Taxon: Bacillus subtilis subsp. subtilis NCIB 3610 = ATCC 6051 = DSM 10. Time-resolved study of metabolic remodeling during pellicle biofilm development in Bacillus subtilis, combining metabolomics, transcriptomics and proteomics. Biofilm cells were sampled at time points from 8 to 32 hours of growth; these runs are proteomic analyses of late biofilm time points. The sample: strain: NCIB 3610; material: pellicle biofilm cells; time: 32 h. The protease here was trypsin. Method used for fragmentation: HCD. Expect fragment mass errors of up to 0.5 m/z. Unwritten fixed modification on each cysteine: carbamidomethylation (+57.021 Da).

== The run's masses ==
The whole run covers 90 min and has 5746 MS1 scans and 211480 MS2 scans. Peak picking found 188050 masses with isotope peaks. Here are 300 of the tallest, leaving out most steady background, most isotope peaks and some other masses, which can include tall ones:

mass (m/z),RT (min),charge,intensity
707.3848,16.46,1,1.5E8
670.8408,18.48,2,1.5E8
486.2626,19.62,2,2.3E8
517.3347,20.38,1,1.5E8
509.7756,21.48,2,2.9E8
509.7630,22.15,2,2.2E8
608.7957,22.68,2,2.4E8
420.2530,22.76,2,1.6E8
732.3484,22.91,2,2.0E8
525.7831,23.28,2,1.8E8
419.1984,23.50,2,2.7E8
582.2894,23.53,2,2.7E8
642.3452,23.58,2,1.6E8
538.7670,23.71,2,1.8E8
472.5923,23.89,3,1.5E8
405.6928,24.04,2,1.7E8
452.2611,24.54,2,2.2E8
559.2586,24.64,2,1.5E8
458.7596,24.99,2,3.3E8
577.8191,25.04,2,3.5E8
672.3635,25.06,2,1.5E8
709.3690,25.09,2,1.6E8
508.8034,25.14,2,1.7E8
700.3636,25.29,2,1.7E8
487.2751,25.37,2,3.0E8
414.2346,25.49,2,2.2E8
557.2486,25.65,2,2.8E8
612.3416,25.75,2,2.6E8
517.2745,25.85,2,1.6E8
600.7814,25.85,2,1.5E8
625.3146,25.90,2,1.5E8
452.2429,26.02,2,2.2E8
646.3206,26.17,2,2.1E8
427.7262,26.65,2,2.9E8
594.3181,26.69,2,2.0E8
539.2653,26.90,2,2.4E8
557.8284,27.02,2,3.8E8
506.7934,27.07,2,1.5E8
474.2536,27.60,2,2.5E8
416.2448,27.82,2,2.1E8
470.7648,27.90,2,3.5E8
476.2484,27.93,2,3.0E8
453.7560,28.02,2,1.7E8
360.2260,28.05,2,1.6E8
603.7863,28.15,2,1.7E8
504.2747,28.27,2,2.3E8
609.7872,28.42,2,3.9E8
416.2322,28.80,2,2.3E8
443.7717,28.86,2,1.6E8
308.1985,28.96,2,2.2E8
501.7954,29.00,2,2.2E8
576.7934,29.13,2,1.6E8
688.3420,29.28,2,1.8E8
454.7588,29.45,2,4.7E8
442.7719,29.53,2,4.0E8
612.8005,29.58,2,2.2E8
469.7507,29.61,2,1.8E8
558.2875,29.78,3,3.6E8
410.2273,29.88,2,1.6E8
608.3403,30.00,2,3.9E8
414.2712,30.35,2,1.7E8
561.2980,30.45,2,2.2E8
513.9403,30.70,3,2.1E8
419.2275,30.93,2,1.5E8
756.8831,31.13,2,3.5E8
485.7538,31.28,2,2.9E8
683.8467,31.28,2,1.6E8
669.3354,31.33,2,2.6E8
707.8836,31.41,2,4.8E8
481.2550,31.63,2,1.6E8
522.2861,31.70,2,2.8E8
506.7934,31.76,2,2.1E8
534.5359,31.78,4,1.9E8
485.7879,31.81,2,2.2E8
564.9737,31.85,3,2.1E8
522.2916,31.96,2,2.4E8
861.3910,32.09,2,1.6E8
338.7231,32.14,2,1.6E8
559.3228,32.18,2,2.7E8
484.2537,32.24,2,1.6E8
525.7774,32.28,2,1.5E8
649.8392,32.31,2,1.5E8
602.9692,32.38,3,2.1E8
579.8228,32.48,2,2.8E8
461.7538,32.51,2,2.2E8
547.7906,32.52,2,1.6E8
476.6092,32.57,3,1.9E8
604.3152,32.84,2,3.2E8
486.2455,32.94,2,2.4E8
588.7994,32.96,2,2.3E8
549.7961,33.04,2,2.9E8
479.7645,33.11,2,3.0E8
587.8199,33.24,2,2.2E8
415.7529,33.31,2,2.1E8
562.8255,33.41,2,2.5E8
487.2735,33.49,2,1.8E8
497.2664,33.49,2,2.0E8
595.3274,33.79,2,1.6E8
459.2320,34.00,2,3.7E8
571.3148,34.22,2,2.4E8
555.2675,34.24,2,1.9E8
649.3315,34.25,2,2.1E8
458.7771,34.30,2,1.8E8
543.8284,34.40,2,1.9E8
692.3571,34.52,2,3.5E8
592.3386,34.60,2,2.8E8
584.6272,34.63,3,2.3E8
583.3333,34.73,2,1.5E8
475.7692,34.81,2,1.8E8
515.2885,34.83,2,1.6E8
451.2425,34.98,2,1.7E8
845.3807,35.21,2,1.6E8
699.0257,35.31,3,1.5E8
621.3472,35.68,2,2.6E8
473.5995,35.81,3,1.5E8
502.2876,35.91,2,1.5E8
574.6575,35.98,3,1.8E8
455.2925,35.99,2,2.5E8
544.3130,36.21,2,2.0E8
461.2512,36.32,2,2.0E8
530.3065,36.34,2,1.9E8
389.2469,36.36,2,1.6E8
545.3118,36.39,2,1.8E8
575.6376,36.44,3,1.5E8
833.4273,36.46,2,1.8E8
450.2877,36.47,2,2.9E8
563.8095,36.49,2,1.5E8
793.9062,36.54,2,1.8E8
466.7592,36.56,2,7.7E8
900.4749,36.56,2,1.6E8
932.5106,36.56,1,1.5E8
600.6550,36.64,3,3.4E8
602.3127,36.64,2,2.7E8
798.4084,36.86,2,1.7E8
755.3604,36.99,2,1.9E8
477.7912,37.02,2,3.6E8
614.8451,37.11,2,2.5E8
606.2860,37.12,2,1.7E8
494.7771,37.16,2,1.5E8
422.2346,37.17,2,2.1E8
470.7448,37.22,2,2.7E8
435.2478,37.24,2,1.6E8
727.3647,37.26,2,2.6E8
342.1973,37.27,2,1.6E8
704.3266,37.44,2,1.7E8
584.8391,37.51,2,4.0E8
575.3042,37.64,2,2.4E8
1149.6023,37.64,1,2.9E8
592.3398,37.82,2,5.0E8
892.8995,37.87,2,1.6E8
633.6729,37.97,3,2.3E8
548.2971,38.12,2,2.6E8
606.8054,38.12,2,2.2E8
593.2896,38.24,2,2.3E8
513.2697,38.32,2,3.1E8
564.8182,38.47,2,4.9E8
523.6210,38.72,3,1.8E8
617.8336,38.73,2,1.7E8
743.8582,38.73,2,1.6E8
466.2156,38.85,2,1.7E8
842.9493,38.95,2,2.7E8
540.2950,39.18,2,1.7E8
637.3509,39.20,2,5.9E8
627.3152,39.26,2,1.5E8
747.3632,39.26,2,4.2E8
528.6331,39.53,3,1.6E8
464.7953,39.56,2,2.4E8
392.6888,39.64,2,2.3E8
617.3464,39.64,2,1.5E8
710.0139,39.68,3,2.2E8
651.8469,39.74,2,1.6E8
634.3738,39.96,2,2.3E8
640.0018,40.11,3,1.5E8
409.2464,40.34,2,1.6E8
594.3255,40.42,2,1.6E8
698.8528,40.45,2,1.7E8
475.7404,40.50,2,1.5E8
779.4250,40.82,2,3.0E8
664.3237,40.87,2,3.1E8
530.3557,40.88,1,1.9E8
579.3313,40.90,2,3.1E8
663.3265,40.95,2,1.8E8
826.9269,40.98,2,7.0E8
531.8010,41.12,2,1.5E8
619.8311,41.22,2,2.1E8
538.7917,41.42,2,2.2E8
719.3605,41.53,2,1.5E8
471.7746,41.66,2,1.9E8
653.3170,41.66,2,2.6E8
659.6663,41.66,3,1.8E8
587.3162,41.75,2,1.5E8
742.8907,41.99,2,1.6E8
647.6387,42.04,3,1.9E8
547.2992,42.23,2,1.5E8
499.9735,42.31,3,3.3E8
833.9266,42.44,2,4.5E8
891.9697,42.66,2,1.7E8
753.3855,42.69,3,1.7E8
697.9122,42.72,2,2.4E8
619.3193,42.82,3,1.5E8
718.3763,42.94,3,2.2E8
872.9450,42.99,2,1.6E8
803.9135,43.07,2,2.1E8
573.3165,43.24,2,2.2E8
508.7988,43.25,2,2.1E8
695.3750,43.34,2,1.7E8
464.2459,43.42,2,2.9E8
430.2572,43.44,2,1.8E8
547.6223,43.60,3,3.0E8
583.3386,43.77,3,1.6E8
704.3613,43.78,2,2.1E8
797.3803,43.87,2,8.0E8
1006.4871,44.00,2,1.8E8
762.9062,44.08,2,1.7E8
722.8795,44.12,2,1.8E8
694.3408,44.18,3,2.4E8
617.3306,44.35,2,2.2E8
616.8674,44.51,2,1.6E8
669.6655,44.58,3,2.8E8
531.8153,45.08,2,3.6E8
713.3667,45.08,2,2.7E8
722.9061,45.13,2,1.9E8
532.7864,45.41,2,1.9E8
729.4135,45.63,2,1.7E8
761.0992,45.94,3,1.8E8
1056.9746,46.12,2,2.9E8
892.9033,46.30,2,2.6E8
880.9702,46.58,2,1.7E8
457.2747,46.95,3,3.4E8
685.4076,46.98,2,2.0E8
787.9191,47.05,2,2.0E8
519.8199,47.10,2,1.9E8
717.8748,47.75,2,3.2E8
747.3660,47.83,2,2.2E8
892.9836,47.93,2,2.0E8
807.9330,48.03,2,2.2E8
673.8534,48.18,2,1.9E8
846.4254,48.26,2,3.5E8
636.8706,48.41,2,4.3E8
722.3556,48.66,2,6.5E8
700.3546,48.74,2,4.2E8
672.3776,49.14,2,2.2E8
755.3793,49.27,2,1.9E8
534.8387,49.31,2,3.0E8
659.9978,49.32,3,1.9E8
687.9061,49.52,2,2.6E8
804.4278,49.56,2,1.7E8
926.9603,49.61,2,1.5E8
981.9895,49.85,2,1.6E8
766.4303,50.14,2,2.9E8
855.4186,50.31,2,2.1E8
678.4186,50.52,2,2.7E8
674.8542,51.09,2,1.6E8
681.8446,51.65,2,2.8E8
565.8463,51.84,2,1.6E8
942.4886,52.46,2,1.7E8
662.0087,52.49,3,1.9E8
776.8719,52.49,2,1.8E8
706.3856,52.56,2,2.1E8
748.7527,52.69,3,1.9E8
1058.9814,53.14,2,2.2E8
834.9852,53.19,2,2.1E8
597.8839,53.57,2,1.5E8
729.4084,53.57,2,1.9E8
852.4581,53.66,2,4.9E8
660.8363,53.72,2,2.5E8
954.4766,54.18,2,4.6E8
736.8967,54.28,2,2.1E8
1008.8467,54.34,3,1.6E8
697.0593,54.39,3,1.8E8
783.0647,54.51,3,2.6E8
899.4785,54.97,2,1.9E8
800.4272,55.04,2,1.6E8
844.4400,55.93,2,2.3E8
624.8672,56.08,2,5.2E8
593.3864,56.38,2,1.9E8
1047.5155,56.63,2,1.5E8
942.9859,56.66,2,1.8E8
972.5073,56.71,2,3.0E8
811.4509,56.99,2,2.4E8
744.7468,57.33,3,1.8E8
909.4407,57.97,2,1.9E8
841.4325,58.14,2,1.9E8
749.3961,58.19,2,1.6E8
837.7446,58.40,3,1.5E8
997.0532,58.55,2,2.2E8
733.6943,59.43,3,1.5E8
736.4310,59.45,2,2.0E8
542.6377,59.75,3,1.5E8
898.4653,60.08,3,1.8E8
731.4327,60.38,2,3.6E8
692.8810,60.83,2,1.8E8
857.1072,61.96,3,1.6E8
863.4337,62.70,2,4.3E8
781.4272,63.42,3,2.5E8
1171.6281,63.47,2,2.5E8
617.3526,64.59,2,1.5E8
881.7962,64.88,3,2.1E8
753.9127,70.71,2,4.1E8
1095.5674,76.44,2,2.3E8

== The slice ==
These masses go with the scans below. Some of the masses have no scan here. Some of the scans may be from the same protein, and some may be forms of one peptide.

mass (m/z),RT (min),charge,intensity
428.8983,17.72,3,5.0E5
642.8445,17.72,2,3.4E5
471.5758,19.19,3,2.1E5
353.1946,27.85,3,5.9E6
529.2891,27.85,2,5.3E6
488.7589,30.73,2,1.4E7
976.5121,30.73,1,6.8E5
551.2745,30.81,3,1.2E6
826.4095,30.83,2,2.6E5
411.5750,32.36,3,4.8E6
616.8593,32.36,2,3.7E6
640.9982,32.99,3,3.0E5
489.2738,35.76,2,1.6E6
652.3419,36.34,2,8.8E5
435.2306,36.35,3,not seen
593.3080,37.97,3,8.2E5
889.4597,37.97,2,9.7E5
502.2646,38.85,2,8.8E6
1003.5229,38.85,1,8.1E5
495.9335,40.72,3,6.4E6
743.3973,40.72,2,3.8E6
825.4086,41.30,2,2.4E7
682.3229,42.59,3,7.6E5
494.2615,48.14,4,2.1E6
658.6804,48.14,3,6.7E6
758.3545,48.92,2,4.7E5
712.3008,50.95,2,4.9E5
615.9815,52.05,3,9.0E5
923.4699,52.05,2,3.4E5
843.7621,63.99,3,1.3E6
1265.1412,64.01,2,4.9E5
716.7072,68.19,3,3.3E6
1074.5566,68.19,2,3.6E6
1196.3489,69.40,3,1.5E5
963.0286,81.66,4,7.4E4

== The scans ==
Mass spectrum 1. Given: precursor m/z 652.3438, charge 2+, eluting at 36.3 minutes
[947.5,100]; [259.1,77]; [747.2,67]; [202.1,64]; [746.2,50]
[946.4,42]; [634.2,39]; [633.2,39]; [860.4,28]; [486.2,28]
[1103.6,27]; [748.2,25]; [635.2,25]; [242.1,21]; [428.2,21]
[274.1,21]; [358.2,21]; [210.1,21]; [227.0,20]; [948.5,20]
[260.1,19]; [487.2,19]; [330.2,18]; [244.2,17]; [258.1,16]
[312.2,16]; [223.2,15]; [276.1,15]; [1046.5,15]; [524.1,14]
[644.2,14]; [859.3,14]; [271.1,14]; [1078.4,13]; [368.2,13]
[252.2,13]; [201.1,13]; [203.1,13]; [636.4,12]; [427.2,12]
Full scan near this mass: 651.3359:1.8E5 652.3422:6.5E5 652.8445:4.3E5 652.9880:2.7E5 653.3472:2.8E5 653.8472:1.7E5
Match: NSGVSILFSSHR (confidence 99%)
Annotation:
259.1: b3
202.1: b2
746.2: y6
946.4: y8
633.2: y5
486.2: y4
242.1: b3-NH3
428.2: b5-NH3
358.2: b4
330.2: a4
312.2: y2
427.2: b5-H2O

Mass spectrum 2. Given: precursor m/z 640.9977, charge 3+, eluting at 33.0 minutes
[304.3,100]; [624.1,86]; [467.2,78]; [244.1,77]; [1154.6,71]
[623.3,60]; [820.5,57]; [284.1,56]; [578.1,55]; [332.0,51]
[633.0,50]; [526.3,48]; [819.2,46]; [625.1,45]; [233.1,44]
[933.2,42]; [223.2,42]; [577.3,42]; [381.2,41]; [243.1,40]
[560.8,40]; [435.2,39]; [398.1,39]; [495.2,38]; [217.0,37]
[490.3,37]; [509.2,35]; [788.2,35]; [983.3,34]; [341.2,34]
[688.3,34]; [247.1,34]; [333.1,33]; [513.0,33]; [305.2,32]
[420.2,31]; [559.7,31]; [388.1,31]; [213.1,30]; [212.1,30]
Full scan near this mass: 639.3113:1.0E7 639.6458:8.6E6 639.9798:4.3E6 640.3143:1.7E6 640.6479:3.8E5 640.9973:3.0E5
Match: unidentified

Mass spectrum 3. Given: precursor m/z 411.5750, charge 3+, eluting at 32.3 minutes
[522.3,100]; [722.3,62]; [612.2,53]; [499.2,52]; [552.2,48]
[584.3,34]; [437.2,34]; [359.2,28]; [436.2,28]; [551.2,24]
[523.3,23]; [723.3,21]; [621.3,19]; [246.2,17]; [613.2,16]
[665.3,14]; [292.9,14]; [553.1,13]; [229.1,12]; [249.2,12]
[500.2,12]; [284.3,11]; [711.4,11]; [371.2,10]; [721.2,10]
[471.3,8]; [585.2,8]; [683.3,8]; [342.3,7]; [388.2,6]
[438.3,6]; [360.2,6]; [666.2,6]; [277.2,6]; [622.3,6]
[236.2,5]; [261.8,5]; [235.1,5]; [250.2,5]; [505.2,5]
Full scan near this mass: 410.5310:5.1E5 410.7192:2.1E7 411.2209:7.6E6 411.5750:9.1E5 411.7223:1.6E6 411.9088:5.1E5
Match: VRDQLVYLAR (confidence 99%)
Annotation:
522.3: y4
612.2: b5
499.2: b4
359.2: y3
523.3: y4 M+1
621.3: y5
246.2: y2
613.2: b5 M+1
500.2: b4 M+1
711.4: b6
371.2: b3
471.3: a4
342.3: y3-NH3
360.2: y3 M+1
622.3: y5 M+1
261.8: y4²⁺
505.2: y4-NH3

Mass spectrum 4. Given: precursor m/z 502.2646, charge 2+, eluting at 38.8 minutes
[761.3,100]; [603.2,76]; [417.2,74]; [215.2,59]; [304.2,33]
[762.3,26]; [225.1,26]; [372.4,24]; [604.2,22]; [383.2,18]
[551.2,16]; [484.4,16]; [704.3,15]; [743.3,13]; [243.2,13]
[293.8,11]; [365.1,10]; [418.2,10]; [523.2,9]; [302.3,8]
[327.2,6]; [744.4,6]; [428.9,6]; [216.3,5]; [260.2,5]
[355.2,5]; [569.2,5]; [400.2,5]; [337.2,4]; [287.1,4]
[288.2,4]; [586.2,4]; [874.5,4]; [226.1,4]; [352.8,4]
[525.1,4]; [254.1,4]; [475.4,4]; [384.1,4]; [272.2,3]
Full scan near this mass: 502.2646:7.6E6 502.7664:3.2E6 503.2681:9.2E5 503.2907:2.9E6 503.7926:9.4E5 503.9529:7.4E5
Match: ELGTWLER (confidence 99%)
Annotation:
761.3: y6
603.2: y4
417.2: y3
215.2: a2
304.2: y2
762.3: y6 M+1
225.1: b2-H2O
372.4: y6-H2O²⁺
604.2: y4 M+1
383.2: b4-H2O
704.3: y5
743.3: y6-H2O
243.2: b2
418.2: y3 M+1
302.3: y4²⁺
569.2: b5-H2O
400.2: y3-NH3
287.1: y2-NH3
586.2: y4-NH3
874.5: y7
352.8: y5²⁺
384.1: b4-H2O M+1
272.2: a3

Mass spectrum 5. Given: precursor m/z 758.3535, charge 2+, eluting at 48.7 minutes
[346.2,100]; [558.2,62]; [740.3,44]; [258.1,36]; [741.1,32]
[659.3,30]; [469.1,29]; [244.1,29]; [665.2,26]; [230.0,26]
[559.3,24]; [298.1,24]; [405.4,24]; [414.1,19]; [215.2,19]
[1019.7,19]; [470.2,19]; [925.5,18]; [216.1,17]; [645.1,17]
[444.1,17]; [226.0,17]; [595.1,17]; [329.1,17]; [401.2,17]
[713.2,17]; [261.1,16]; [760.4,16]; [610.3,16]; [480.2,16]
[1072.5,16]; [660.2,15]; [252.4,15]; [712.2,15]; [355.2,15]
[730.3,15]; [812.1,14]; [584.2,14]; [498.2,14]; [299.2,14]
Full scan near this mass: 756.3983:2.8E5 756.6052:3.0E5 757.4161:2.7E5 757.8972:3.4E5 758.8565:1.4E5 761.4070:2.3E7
Match: VSPCFLAMDFNSK (confidence 90%)
Annotation:
665.2: y11²⁺
925.5: y8
444.1: b4
610.3: y5
1072.5: y9
812.1: y7

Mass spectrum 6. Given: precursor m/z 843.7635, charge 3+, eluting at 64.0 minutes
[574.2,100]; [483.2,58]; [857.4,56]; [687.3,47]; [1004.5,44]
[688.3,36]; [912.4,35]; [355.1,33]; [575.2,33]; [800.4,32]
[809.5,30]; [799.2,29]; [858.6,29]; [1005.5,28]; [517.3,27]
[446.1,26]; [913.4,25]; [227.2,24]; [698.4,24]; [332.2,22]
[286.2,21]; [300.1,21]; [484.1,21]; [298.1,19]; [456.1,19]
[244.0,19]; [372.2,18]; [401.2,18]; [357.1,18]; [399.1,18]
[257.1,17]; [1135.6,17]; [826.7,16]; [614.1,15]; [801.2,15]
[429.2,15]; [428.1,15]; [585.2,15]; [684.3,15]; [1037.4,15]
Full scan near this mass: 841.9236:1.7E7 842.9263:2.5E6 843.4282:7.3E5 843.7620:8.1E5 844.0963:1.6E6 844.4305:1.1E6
Match: AVDGLDLDIPEQQMFGLLGANGAGK (confidence 99%)
Annotation:
574.2: y7
857.4: y10
687.3: y8
1004.5: y11
912.4: b9
575.2: y7 M+1
800.4: y9
809.5: y16²⁺
799.2: b8
858.6: y10 M+1
1005.5: y11 M+1
517.3: y6
446.1: y5
913.4: b9 M+1
332.2: y4
286.2: b3 or b6²⁺
456.1: b5
257.1: y3-H2O
1135.6: y12
801.2: y9 M+1
429.2: y10²⁺ or y5-NH3
428.1: y5-H2O or a5
684.3: b7
1037.4: y20²⁺

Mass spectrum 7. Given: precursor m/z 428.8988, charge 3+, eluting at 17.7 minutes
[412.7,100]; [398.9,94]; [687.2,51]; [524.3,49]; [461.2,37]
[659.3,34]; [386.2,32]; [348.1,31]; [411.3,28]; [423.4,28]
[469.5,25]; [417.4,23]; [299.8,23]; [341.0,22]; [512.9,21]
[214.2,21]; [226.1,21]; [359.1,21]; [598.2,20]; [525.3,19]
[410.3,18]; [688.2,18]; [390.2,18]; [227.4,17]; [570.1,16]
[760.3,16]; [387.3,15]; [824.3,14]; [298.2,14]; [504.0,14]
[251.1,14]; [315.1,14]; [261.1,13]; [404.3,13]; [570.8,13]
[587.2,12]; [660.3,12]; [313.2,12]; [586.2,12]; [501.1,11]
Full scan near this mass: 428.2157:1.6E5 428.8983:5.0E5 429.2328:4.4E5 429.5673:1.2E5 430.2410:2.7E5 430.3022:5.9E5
Match: GRPVNYHISNK (confidence 99%)
Annotation:
412.7: b7²⁺
687.2: b6
524.3: b5
461.2: y4
348.1: y3
469.5: b8²⁺
299.8: y5²⁺
512.9: b9²⁺
214.2: b2
598.2: y5
525.3: b5 M+1
410.3: b4
688.2: b6 M+1
570.1: b10²⁺
824.3: b7
261.1: y2

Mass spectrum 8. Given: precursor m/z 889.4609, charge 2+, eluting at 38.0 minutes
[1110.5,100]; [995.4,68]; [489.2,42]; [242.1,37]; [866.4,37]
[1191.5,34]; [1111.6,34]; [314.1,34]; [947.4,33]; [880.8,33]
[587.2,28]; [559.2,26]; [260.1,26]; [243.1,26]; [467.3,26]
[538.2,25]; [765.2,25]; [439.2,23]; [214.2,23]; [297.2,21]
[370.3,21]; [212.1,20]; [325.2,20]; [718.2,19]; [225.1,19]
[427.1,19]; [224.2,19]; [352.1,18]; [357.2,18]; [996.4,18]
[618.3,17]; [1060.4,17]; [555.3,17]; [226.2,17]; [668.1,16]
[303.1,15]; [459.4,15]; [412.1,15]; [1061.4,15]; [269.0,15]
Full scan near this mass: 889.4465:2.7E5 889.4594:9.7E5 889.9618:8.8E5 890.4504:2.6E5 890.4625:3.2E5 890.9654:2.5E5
Match: KIQNALDETFESVQR (confidence 99%)
Annotation:
1110.5: y9
995.4: y8
489.2: y4
242.1: b2
866.4: y7
1111.6: y9 M+1
880.8: precursor-H2O²⁺
467.3: b4-NH3
538.2: b5-NH3
765.2: y6
214.2: a2
370.3: b3
225.1: b2-NH3
224.2: b2-H2O
352.1: b3-H2O
996.4: y8 M+1
618.3: y5
555.3: b5
303.1: y2

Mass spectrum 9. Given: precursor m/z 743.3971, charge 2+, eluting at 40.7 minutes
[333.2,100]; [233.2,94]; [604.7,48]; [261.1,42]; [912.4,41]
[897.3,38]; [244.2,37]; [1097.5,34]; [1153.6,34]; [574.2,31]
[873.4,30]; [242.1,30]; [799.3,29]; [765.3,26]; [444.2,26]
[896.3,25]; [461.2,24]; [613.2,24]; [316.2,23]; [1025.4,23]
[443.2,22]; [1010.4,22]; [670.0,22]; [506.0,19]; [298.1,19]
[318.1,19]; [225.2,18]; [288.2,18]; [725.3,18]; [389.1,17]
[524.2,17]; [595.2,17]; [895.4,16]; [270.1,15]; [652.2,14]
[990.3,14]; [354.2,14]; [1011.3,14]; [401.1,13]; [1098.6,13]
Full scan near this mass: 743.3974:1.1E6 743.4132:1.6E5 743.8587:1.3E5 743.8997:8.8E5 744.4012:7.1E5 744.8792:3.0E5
Match: FLQSHEGILQWK (confidence 99%)
Annotation:
333.2: y2
233.2: a2
261.1: b2
912.4: b8
1097.5: y9
1153.6: b10
574.2: y4
873.4: y7
799.3: b7
444.2: y3-NH3
461.2: y3
613.2: b5
316.2: y2-NH3
1025.4: b9
443.2: y3-H2O
1010.4: y8
670.0: y11²⁺
506.0: y8²⁺
725.3: b6-NH3
389.1: b3
595.2: b5-H2O
895.4: b8-NH3
1011.3: y8 M+1
1098.6: y9 M+1

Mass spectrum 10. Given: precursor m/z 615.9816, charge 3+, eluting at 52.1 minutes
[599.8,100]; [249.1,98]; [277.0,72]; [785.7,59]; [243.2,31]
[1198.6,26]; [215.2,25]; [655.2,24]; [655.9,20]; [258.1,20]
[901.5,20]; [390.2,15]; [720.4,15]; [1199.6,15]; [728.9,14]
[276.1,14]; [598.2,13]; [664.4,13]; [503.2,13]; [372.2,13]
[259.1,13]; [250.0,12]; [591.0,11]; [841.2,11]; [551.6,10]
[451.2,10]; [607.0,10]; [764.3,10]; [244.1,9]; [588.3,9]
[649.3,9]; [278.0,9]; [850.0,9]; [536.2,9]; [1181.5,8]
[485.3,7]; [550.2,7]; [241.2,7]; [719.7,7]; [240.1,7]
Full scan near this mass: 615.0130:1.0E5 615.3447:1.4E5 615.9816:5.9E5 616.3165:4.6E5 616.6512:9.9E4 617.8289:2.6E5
Match: FELEEPSLHDIFIEK (confidence 99%)
Annotation:
599.8: y10²⁺
249.1: a2
277.0: b2
785.7: b13²⁺ or y13²⁺
1198.6: y10
655.9: b11²⁺
258.1: y2-H2O
901.5: y7
390.2: b3
1199.6: y10 M+1
728.9: y12²⁺
276.1: y2
664.4: y11²⁺
372.2: b3-H2O or y3-NH3
551.6: y9²⁺
451.2: y7²⁺
764.3: y6
649.3: y5
850.0: y14²⁺
536.2: y4
1181.5: y10-NH3

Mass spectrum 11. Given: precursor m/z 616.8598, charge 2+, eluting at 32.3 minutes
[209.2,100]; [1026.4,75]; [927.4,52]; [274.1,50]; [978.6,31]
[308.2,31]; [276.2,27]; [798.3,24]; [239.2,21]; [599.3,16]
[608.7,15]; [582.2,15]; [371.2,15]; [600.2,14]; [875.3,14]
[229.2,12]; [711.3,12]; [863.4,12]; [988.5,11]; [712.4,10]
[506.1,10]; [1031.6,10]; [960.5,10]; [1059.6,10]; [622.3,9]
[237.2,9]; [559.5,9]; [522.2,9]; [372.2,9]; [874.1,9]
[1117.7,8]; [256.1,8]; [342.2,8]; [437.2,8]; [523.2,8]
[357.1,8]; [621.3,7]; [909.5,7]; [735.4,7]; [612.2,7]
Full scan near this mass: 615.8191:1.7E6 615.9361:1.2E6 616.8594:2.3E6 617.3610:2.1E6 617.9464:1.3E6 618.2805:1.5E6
Same neutral mass as scan 3, at another charge and at about the same time. Recurring here: scan 3's b3, b5, b6, y4 and y5.
Match: VRDQLVYLAR (confidence 90%)
Annotation:
239.2: b2-NH3
608.7: precursor-NH3²⁺
371.2: b3
229.2: y2-NH3
711.3: b6
960.5: y8-NH3
522.2: y4
256.1: b2
342.2: y3-NH3
621.3: y5
612.2: b5

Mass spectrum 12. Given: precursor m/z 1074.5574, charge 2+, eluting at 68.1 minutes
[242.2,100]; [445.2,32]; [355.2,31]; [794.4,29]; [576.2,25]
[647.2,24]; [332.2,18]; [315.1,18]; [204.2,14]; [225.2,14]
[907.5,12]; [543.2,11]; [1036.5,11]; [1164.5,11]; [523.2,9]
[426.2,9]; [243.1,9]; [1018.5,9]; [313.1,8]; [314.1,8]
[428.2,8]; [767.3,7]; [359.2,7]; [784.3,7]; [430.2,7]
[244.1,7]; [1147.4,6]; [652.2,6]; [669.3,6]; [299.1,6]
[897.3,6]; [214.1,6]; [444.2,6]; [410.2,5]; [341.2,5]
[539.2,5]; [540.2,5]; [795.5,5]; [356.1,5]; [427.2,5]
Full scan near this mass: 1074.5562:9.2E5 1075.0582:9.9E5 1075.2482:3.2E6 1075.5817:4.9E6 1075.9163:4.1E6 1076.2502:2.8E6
Match: LQIANEDISQEIFAMLQGK (confidence 99%)
Annotation:
242.2: b2
445.2: y4
355.2: b3
794.4: y7
576.2: y5
647.2: y6
332.2: y3
315.1: y3-NH3
204.2: y2
225.2: b2-NH3
907.5: y8
1036.5: y9
1164.5: y10
523.2: b5-NH3
426.2: b4
1018.5: y9-H2O
428.2: y4-NH3
767.3: b7-NH3
784.3: b7
652.2: b6-NH3
669.3: b6
214.1: a2
540.2: b5
795.5: y7 M+1
356.1: b3 M+1

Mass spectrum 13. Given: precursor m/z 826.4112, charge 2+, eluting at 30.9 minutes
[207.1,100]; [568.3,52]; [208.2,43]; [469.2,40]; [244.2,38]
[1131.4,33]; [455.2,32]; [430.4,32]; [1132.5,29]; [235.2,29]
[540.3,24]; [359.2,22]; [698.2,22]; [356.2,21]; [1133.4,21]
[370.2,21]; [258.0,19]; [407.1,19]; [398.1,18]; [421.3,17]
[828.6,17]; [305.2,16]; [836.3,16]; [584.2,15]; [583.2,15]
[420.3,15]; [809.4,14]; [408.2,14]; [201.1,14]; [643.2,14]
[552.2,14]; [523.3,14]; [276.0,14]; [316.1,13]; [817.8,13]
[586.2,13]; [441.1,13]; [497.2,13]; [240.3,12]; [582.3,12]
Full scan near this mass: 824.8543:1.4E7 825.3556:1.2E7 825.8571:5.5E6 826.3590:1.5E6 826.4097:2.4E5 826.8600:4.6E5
Match: QEELFAVHENPNPK (confidence 90%)
Annotation:
244.2: y2
455.2: y4
359.2: a3
698.2: y6
370.2: b3-NH3
258.0: b2
552.2: y5-NH3

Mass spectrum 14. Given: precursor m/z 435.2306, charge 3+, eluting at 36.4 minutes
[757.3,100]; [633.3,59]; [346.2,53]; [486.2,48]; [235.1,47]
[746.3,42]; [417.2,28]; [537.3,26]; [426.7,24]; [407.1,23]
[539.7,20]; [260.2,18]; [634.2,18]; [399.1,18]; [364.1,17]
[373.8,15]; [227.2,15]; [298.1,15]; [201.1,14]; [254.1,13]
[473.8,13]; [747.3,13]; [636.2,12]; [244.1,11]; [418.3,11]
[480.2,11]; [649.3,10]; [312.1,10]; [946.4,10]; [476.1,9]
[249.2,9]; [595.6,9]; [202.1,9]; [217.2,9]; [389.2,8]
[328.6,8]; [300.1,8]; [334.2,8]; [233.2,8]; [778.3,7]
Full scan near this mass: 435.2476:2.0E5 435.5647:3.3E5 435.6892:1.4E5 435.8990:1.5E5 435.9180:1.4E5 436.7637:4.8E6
The same neutral mass as scan 1, in a different charge state and at about the same time. Recurring here: that scan's y2, y4, y5, y6 and y8.
Match: NSGVSILFSSHR (confidence 99%)
Annotation:
633.3: y5
486.2: y4
746.3: y6
634.2: y5 M+1
399.1: y3
373.8: y6²⁺
473.8: y8²⁺
747.3: y6 M+1
312.1: y2
946.4: y8
595.6: y11²⁺

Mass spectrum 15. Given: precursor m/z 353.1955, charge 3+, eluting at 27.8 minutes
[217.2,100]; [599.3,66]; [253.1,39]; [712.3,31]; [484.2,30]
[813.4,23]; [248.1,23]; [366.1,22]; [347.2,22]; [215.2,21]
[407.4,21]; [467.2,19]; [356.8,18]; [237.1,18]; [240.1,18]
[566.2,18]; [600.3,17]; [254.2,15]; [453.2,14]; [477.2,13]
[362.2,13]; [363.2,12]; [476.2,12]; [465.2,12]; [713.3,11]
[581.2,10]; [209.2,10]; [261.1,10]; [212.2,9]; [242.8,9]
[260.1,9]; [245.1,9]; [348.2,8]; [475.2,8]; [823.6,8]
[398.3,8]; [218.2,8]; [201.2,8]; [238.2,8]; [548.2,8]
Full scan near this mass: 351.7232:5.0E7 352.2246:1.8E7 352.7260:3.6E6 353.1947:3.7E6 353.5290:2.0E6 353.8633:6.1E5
Match: MLTIDHVTK (confidence 99%)
Annotation:
217.2: a2
599.3: y5
712.3: y6
484.2: y4
813.4: y7
248.1: y2
347.2: y3
407.4: y7²⁺
467.2: y4-NH3
356.8: y6²⁺
600.3: y5 M+1
713.3: y6 M+1
581.2: y5-H2O
242.8: y4²⁺
245.1: b2
398.3: y7-H2O²⁺

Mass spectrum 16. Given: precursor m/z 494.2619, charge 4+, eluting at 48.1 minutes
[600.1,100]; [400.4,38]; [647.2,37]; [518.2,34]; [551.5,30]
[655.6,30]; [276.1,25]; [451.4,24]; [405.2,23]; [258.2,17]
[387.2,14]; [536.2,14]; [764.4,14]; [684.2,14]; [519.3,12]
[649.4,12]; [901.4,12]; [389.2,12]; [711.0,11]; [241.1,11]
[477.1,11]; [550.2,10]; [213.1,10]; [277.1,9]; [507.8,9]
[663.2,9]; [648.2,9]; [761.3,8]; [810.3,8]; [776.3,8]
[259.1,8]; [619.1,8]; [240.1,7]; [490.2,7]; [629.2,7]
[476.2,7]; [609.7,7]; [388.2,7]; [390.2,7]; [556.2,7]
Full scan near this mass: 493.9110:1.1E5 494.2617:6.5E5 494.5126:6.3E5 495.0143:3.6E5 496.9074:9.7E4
Relative to scan 10, the neutral mass is about 128.10 Da heavier. Shared peaks include scan 10's y4, y5, y6, y7, y7²⁺, y9²⁺ and y10²⁺. Moved by the same mass: that scan's b2 to 405.2 (b3 here), b3 to 518.2 (b4 here).
Match: KFELEEPSLHDIFIEK (confidence 99%)
Annotation:
600.1: y10²⁺
400.4: y10³⁺
647.2: b5
518.2: b4
551.5: y9²⁺
276.1: y2 or b2
451.4: y7²⁺
405.2: b3
258.2: b2-H2O or y2-H2O
387.2: b3-H2O
536.2: y4
764.4: y6
519.3: b4 M+1
649.4: y5
901.4: y7
389.2: y3
711.0: b12-H2O²⁺
507.8: y8²⁺
663.2: b11²⁺
648.2: b5 M+1
776.3: b6
490.2: a4
629.2: b5-H2O

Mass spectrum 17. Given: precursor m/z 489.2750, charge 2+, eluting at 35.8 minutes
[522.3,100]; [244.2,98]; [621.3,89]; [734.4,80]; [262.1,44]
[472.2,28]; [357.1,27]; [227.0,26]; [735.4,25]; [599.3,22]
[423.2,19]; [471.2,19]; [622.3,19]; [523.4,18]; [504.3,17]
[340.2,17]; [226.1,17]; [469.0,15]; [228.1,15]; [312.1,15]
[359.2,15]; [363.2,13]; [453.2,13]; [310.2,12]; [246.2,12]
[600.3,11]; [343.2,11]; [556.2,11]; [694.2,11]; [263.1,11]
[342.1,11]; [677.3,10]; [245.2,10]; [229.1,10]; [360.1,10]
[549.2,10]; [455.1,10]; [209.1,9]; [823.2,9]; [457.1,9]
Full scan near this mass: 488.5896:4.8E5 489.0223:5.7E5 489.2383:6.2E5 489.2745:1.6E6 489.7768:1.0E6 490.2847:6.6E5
Against scan 3, this peptide measures about 255.17 Da lighter. Recurring here: that scan's y2, y3, y4, y4²⁺ and y5. Moved by the same mass: scan 3's b4 to 244.2 (b2 here), b5 to 357.1 (b3 here).
Match: DQLVYLAR (confidence 99%)
Annotation:
522.3: y4
244.2: b2
621.3: y5
734.4: y6
262.1: y4²⁺
357.1: b3
227.0: b2-NH3
735.4: y6 M+1
622.3: y5 M+1
523.4: y4 M+1
340.2: b3-NH3
226.1: b2-H2O
359.2: y3
246.2: y2
342.1: y3-NH3

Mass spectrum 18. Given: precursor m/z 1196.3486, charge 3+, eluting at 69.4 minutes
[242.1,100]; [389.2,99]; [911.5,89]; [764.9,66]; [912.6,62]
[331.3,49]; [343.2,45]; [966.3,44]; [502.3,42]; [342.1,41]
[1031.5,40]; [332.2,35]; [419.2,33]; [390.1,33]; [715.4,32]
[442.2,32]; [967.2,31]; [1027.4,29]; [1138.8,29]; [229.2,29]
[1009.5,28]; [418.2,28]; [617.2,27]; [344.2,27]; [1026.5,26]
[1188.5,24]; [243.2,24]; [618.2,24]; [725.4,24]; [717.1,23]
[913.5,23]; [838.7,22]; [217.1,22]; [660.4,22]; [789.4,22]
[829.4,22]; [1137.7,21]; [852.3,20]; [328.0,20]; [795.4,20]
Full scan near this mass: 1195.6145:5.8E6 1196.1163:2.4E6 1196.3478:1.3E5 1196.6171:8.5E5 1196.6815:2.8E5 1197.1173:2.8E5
Match: IQFISAVLHKPELLILDEPFSGLDPVNVELLK (confidence 90%)
Annotation:
242.1: b2
389.2: b3
911.5: y8
912.6: y8 M+1
966.3: b17²⁺
502.3: y4 or b4
390.1: b3 M+1
715.4: y6
1009.5: b9
1026.5: y9
660.4: b6
829.4: y15²⁺
1137.7: b10
852.3: b15²⁺
795.4: b14²⁺

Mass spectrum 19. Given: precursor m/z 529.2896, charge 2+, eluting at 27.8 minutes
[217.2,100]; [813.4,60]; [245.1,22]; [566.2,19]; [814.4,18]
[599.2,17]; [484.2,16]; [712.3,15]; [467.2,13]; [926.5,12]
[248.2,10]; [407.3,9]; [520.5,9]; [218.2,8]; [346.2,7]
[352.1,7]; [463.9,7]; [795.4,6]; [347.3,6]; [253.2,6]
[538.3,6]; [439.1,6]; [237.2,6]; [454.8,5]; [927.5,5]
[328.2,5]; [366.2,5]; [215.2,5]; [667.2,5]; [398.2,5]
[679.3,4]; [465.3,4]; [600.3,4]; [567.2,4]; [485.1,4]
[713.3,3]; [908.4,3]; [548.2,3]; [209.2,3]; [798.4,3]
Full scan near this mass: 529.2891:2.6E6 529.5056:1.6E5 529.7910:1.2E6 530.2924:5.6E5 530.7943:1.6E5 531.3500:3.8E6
Same neutral mass as scan 15, in a different charge state and at about the same time. Recurring here: scan 15's b2, y2, y4, y5, y6, y7 and y7²⁺.
Match: MLTIDHVTK (confidence 99%)
Annotation:
217.2: a2
813.4: y7
245.1: b2
814.4: y7 M+1
599.2: y5
484.2: y4
712.3: y6
467.2: y4-NH3
926.5: y8
248.2: y2
407.3: y7²⁺
520.5: precursor-H2O²⁺
346.2: b3
463.9: y8²⁺
795.4: y7-H2O
927.5: y8 M+1
328.2: b3-H2O
600.3: y5 M+1
485.1: y4 M+1
713.3: y6 M+1
908.4: y8-H2O

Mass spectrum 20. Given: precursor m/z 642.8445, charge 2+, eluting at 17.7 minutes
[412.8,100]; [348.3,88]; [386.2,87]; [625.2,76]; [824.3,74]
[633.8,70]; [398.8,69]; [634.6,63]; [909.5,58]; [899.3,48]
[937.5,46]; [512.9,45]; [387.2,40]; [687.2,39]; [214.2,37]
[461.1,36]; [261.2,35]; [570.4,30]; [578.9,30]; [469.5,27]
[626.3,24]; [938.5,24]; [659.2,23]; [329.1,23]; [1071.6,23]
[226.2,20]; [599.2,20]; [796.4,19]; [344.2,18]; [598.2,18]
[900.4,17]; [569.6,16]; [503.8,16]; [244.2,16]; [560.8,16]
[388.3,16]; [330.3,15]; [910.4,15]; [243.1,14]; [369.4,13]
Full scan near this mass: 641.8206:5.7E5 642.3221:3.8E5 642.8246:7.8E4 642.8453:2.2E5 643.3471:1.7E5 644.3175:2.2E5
Same neutral mass as scan 7, at another charge and at about the same time. The peaks in common include that scan's b7, b7²⁺, b8²⁺, b9²⁺, y2, y3, y4 and y5.
Match: GRPVNYHISNK (confidence 99%)
Annotation:
412.8: b7²⁺
348.3: y3
824.3: b7
633.8: precursor-H2O²⁺
937.5: b8
512.9: b9²⁺
687.2: b6
214.2: b2
461.1: y4
261.2: y2
469.5: b8²⁺
938.5: b8 M+1
1071.6: y9
796.4: a7
344.2: b6²⁺
598.2: y5
244.2: y2-NH3
243.1: y2-H2O

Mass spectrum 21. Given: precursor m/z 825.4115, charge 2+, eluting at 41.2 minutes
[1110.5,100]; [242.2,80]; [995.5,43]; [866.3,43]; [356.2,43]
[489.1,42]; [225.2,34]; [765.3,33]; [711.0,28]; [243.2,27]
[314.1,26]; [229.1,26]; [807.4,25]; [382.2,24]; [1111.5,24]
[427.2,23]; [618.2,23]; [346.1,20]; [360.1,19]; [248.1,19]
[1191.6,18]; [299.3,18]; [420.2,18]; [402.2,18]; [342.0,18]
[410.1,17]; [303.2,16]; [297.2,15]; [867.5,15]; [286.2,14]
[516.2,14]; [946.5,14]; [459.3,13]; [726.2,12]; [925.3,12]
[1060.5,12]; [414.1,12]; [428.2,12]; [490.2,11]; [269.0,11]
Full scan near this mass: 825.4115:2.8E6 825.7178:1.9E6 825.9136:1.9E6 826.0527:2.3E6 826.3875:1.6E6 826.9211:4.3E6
Relative to scan 8, the neutral mass is about 128.10 Da lighter. The peaks in common include that scan's y2, y4, y5, y6, y7, y8 and y9. Shifted by that mass: that scan's b3 to 242.2 (b2 here), b5 to 427.2 (b4 here).
Match: IQNALDETFESVQR (confidence 99%)
Annotation:
1110.5: y9
242.2: b2
995.5: y8
866.3: y7
356.2: b3
489.1: y4
225.2: b2-NH3
765.3: y6
1111.5: y9 M+1
427.2: b4
618.2: y5
402.2: y3
410.1: b4-NH3
303.2: y2
867.5: y7 M+1
286.2: y2-NH3
490.2: y4 M+1

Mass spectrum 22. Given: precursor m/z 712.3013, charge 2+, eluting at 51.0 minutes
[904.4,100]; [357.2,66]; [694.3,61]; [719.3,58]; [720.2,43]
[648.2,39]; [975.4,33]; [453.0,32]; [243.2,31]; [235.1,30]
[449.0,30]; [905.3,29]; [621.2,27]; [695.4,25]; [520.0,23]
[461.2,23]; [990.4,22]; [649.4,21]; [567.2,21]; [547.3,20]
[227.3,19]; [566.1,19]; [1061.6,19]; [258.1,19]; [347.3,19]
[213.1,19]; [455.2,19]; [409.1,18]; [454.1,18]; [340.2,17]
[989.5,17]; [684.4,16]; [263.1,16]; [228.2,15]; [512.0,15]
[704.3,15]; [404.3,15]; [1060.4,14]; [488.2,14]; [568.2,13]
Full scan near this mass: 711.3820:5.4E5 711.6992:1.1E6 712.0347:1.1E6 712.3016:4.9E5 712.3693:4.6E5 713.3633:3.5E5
Match: unidentified

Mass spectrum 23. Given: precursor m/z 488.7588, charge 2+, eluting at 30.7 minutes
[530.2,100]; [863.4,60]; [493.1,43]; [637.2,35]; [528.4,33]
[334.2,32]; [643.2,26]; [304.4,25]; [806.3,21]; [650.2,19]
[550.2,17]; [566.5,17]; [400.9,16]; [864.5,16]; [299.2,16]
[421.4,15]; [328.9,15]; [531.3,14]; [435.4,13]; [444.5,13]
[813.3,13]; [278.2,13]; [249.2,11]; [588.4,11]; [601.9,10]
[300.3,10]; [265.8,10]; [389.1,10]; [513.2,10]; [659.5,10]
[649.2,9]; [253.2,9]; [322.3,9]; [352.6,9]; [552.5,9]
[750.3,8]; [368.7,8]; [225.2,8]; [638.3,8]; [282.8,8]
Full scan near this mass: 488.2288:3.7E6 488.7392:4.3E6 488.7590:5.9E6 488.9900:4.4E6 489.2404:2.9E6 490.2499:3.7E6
Match: IGYLPEER (confidence 85%) / something unlisted (confidence 15%)
Annotation:
530.2: y4
863.4: y7
334.2: b3
643.2: y5
806.3: y6
864.5: y7 M+1
531.3: y4 M+1
265.8: y4²⁺
513.2: y4-NH3
322.3: y5²⁺

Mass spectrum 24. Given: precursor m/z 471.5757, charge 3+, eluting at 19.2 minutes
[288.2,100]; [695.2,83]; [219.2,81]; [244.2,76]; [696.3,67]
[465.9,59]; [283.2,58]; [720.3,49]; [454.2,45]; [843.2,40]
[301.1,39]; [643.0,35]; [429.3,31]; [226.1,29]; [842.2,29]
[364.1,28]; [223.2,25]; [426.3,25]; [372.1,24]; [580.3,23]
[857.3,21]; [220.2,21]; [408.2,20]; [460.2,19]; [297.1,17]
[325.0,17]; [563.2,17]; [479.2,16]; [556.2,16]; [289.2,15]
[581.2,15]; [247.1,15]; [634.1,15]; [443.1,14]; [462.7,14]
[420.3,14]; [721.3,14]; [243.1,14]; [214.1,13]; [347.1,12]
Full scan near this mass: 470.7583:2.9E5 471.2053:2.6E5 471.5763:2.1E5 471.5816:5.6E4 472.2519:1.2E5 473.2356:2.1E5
Match: KNVTIHSDDDLR (confidence 99%)
Annotation:
288.2: y2
465.9: precursor-H2O³⁺
720.3: y6
643.0: y11²⁺
429.3: y7²⁺
426.3: b4-NH3
857.3: y7
563.2: b10²⁺
556.2: b5
443.1: b4
420.3: y7-H2O²⁺
721.3: y6 M+1
243.1: b2
347.1: b6²⁺

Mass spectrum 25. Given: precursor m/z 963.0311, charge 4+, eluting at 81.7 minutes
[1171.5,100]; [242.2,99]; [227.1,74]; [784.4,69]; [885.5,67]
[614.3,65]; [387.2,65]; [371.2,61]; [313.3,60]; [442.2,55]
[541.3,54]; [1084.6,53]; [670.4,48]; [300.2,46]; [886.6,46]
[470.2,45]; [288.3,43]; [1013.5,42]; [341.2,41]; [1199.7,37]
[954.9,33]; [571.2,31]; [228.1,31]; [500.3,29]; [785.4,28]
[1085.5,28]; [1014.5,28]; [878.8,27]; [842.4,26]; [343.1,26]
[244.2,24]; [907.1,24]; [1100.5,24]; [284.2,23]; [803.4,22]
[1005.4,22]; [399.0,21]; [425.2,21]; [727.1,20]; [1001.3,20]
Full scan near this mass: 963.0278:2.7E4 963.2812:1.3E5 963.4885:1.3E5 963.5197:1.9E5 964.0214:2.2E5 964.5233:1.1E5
Match: unidentified

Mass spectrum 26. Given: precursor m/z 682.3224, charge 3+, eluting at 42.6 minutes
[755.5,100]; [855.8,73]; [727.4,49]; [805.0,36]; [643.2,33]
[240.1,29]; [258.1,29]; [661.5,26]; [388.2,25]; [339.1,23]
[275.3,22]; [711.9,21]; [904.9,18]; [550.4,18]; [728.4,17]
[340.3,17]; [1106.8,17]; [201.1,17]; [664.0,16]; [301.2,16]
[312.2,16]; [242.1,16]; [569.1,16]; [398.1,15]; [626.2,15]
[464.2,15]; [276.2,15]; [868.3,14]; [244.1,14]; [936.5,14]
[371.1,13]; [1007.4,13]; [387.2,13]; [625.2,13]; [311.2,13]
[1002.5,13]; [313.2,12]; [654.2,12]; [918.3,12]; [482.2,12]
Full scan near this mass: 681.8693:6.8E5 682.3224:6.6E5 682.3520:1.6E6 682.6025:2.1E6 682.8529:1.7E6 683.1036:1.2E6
Match: MEHVEELCENLCILQK (confidence 90%)
Annotation:
755.5: b6
727.4: a6
258.1: y2-NH3
661.5: y5
388.2: y3
275.3: y2
398.1: b3
626.2: b5
868.3: b7

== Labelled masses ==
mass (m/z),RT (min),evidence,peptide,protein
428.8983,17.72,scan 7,GRPVNYHISNK,yhaQ
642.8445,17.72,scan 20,GRPVNYHISNK,yhaQ
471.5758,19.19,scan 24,KNVTIHSDDDLR,yhaQ
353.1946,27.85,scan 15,MLTIDHVTK,yhaQ
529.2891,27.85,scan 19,MLTIDHVTK,yhaQ
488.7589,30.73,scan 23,IGYLPEER,yhaQ
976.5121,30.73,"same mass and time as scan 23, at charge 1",IGYLPEER,yhaQ
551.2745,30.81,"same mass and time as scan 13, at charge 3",QEELFAVHENPNPK,ywnA
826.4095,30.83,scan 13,QEELFAVHENPNPK,ywnA
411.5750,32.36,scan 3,VRDQLVYLAR,yhaQ
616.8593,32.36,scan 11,VRDQLVYLAR,yhaQ
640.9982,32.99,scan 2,unassigned,-
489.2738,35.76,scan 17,DQLVYLAR,yhaQ
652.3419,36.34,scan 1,NSGVSILFSSHR,yhaQ
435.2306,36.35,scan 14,NSGVSILFSSHR,yhaQ
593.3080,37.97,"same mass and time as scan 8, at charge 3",KIQNALDETFESVQR,ywnA
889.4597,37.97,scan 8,KIQNALDETFESVQR,ywnA
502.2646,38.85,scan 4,ELGTWLER,yhaQ
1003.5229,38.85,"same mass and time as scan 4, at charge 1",ELGTWLER,yhaQ
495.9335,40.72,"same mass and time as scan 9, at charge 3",FLQSHEGILQWK,yhaQ
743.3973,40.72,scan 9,FLQSHEGILQWK,yhaQ
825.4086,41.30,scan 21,IQNALDETFESVQR,ywnA
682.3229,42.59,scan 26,MEHVEELCENLCILQK,yhaQ
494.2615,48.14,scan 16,KFELEEPSLHDIFIEK,yhaQ
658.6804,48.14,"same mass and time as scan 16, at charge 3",KFELEEPSLHDIFIEK,yhaQ
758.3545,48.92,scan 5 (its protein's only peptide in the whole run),VSPCFLAMDFNSK,sirA (rests on one peptide)
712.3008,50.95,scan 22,unassigned,-
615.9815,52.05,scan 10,FELEEPSLHDIFIEK,yhaQ
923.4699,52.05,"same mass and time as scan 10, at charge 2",FELEEPSLHDIFIEK,yhaQ
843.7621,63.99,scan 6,AVDGLDLDIPEQQMFGLLGANGAGK,yhaQ
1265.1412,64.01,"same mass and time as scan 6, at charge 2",AVDGLDLDIPEQQMFGLLGANGAGK,yhaQ
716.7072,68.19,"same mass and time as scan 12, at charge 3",LQIANEDISQEIFAMLQGK,yhaQ
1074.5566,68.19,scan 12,LQIANEDISQEIFAMLQGK,yhaQ
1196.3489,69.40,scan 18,IQFISAVLHKPELLILDEPFSGLDPVNVELLK,yhaQ
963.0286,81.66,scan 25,unassigned,-

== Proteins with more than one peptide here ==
- Scans 1, 3, 4, 6, 7, 9, 10, 11, 12, 14, 15, 16, 17, 18, 19, 20, 23, 24 and 26: 15 peptides of Uncharacterized ABC transporter ATP-binding protein YhaQ (yhaQ, C0SPB4). These scans cover residues 1-9, 16-40, 62-80, 88-97, 109-116, 138-169, 177-204, 223-246, 254-272 and 277-292 of its 298 residues.
- Scans 8, 13 and 21: 3 peptides of Putative HTH-type transcriptional regulator YwnA (ywnA, P71036). These scans cover residues 81-94 and 100-114 of its 133 residues.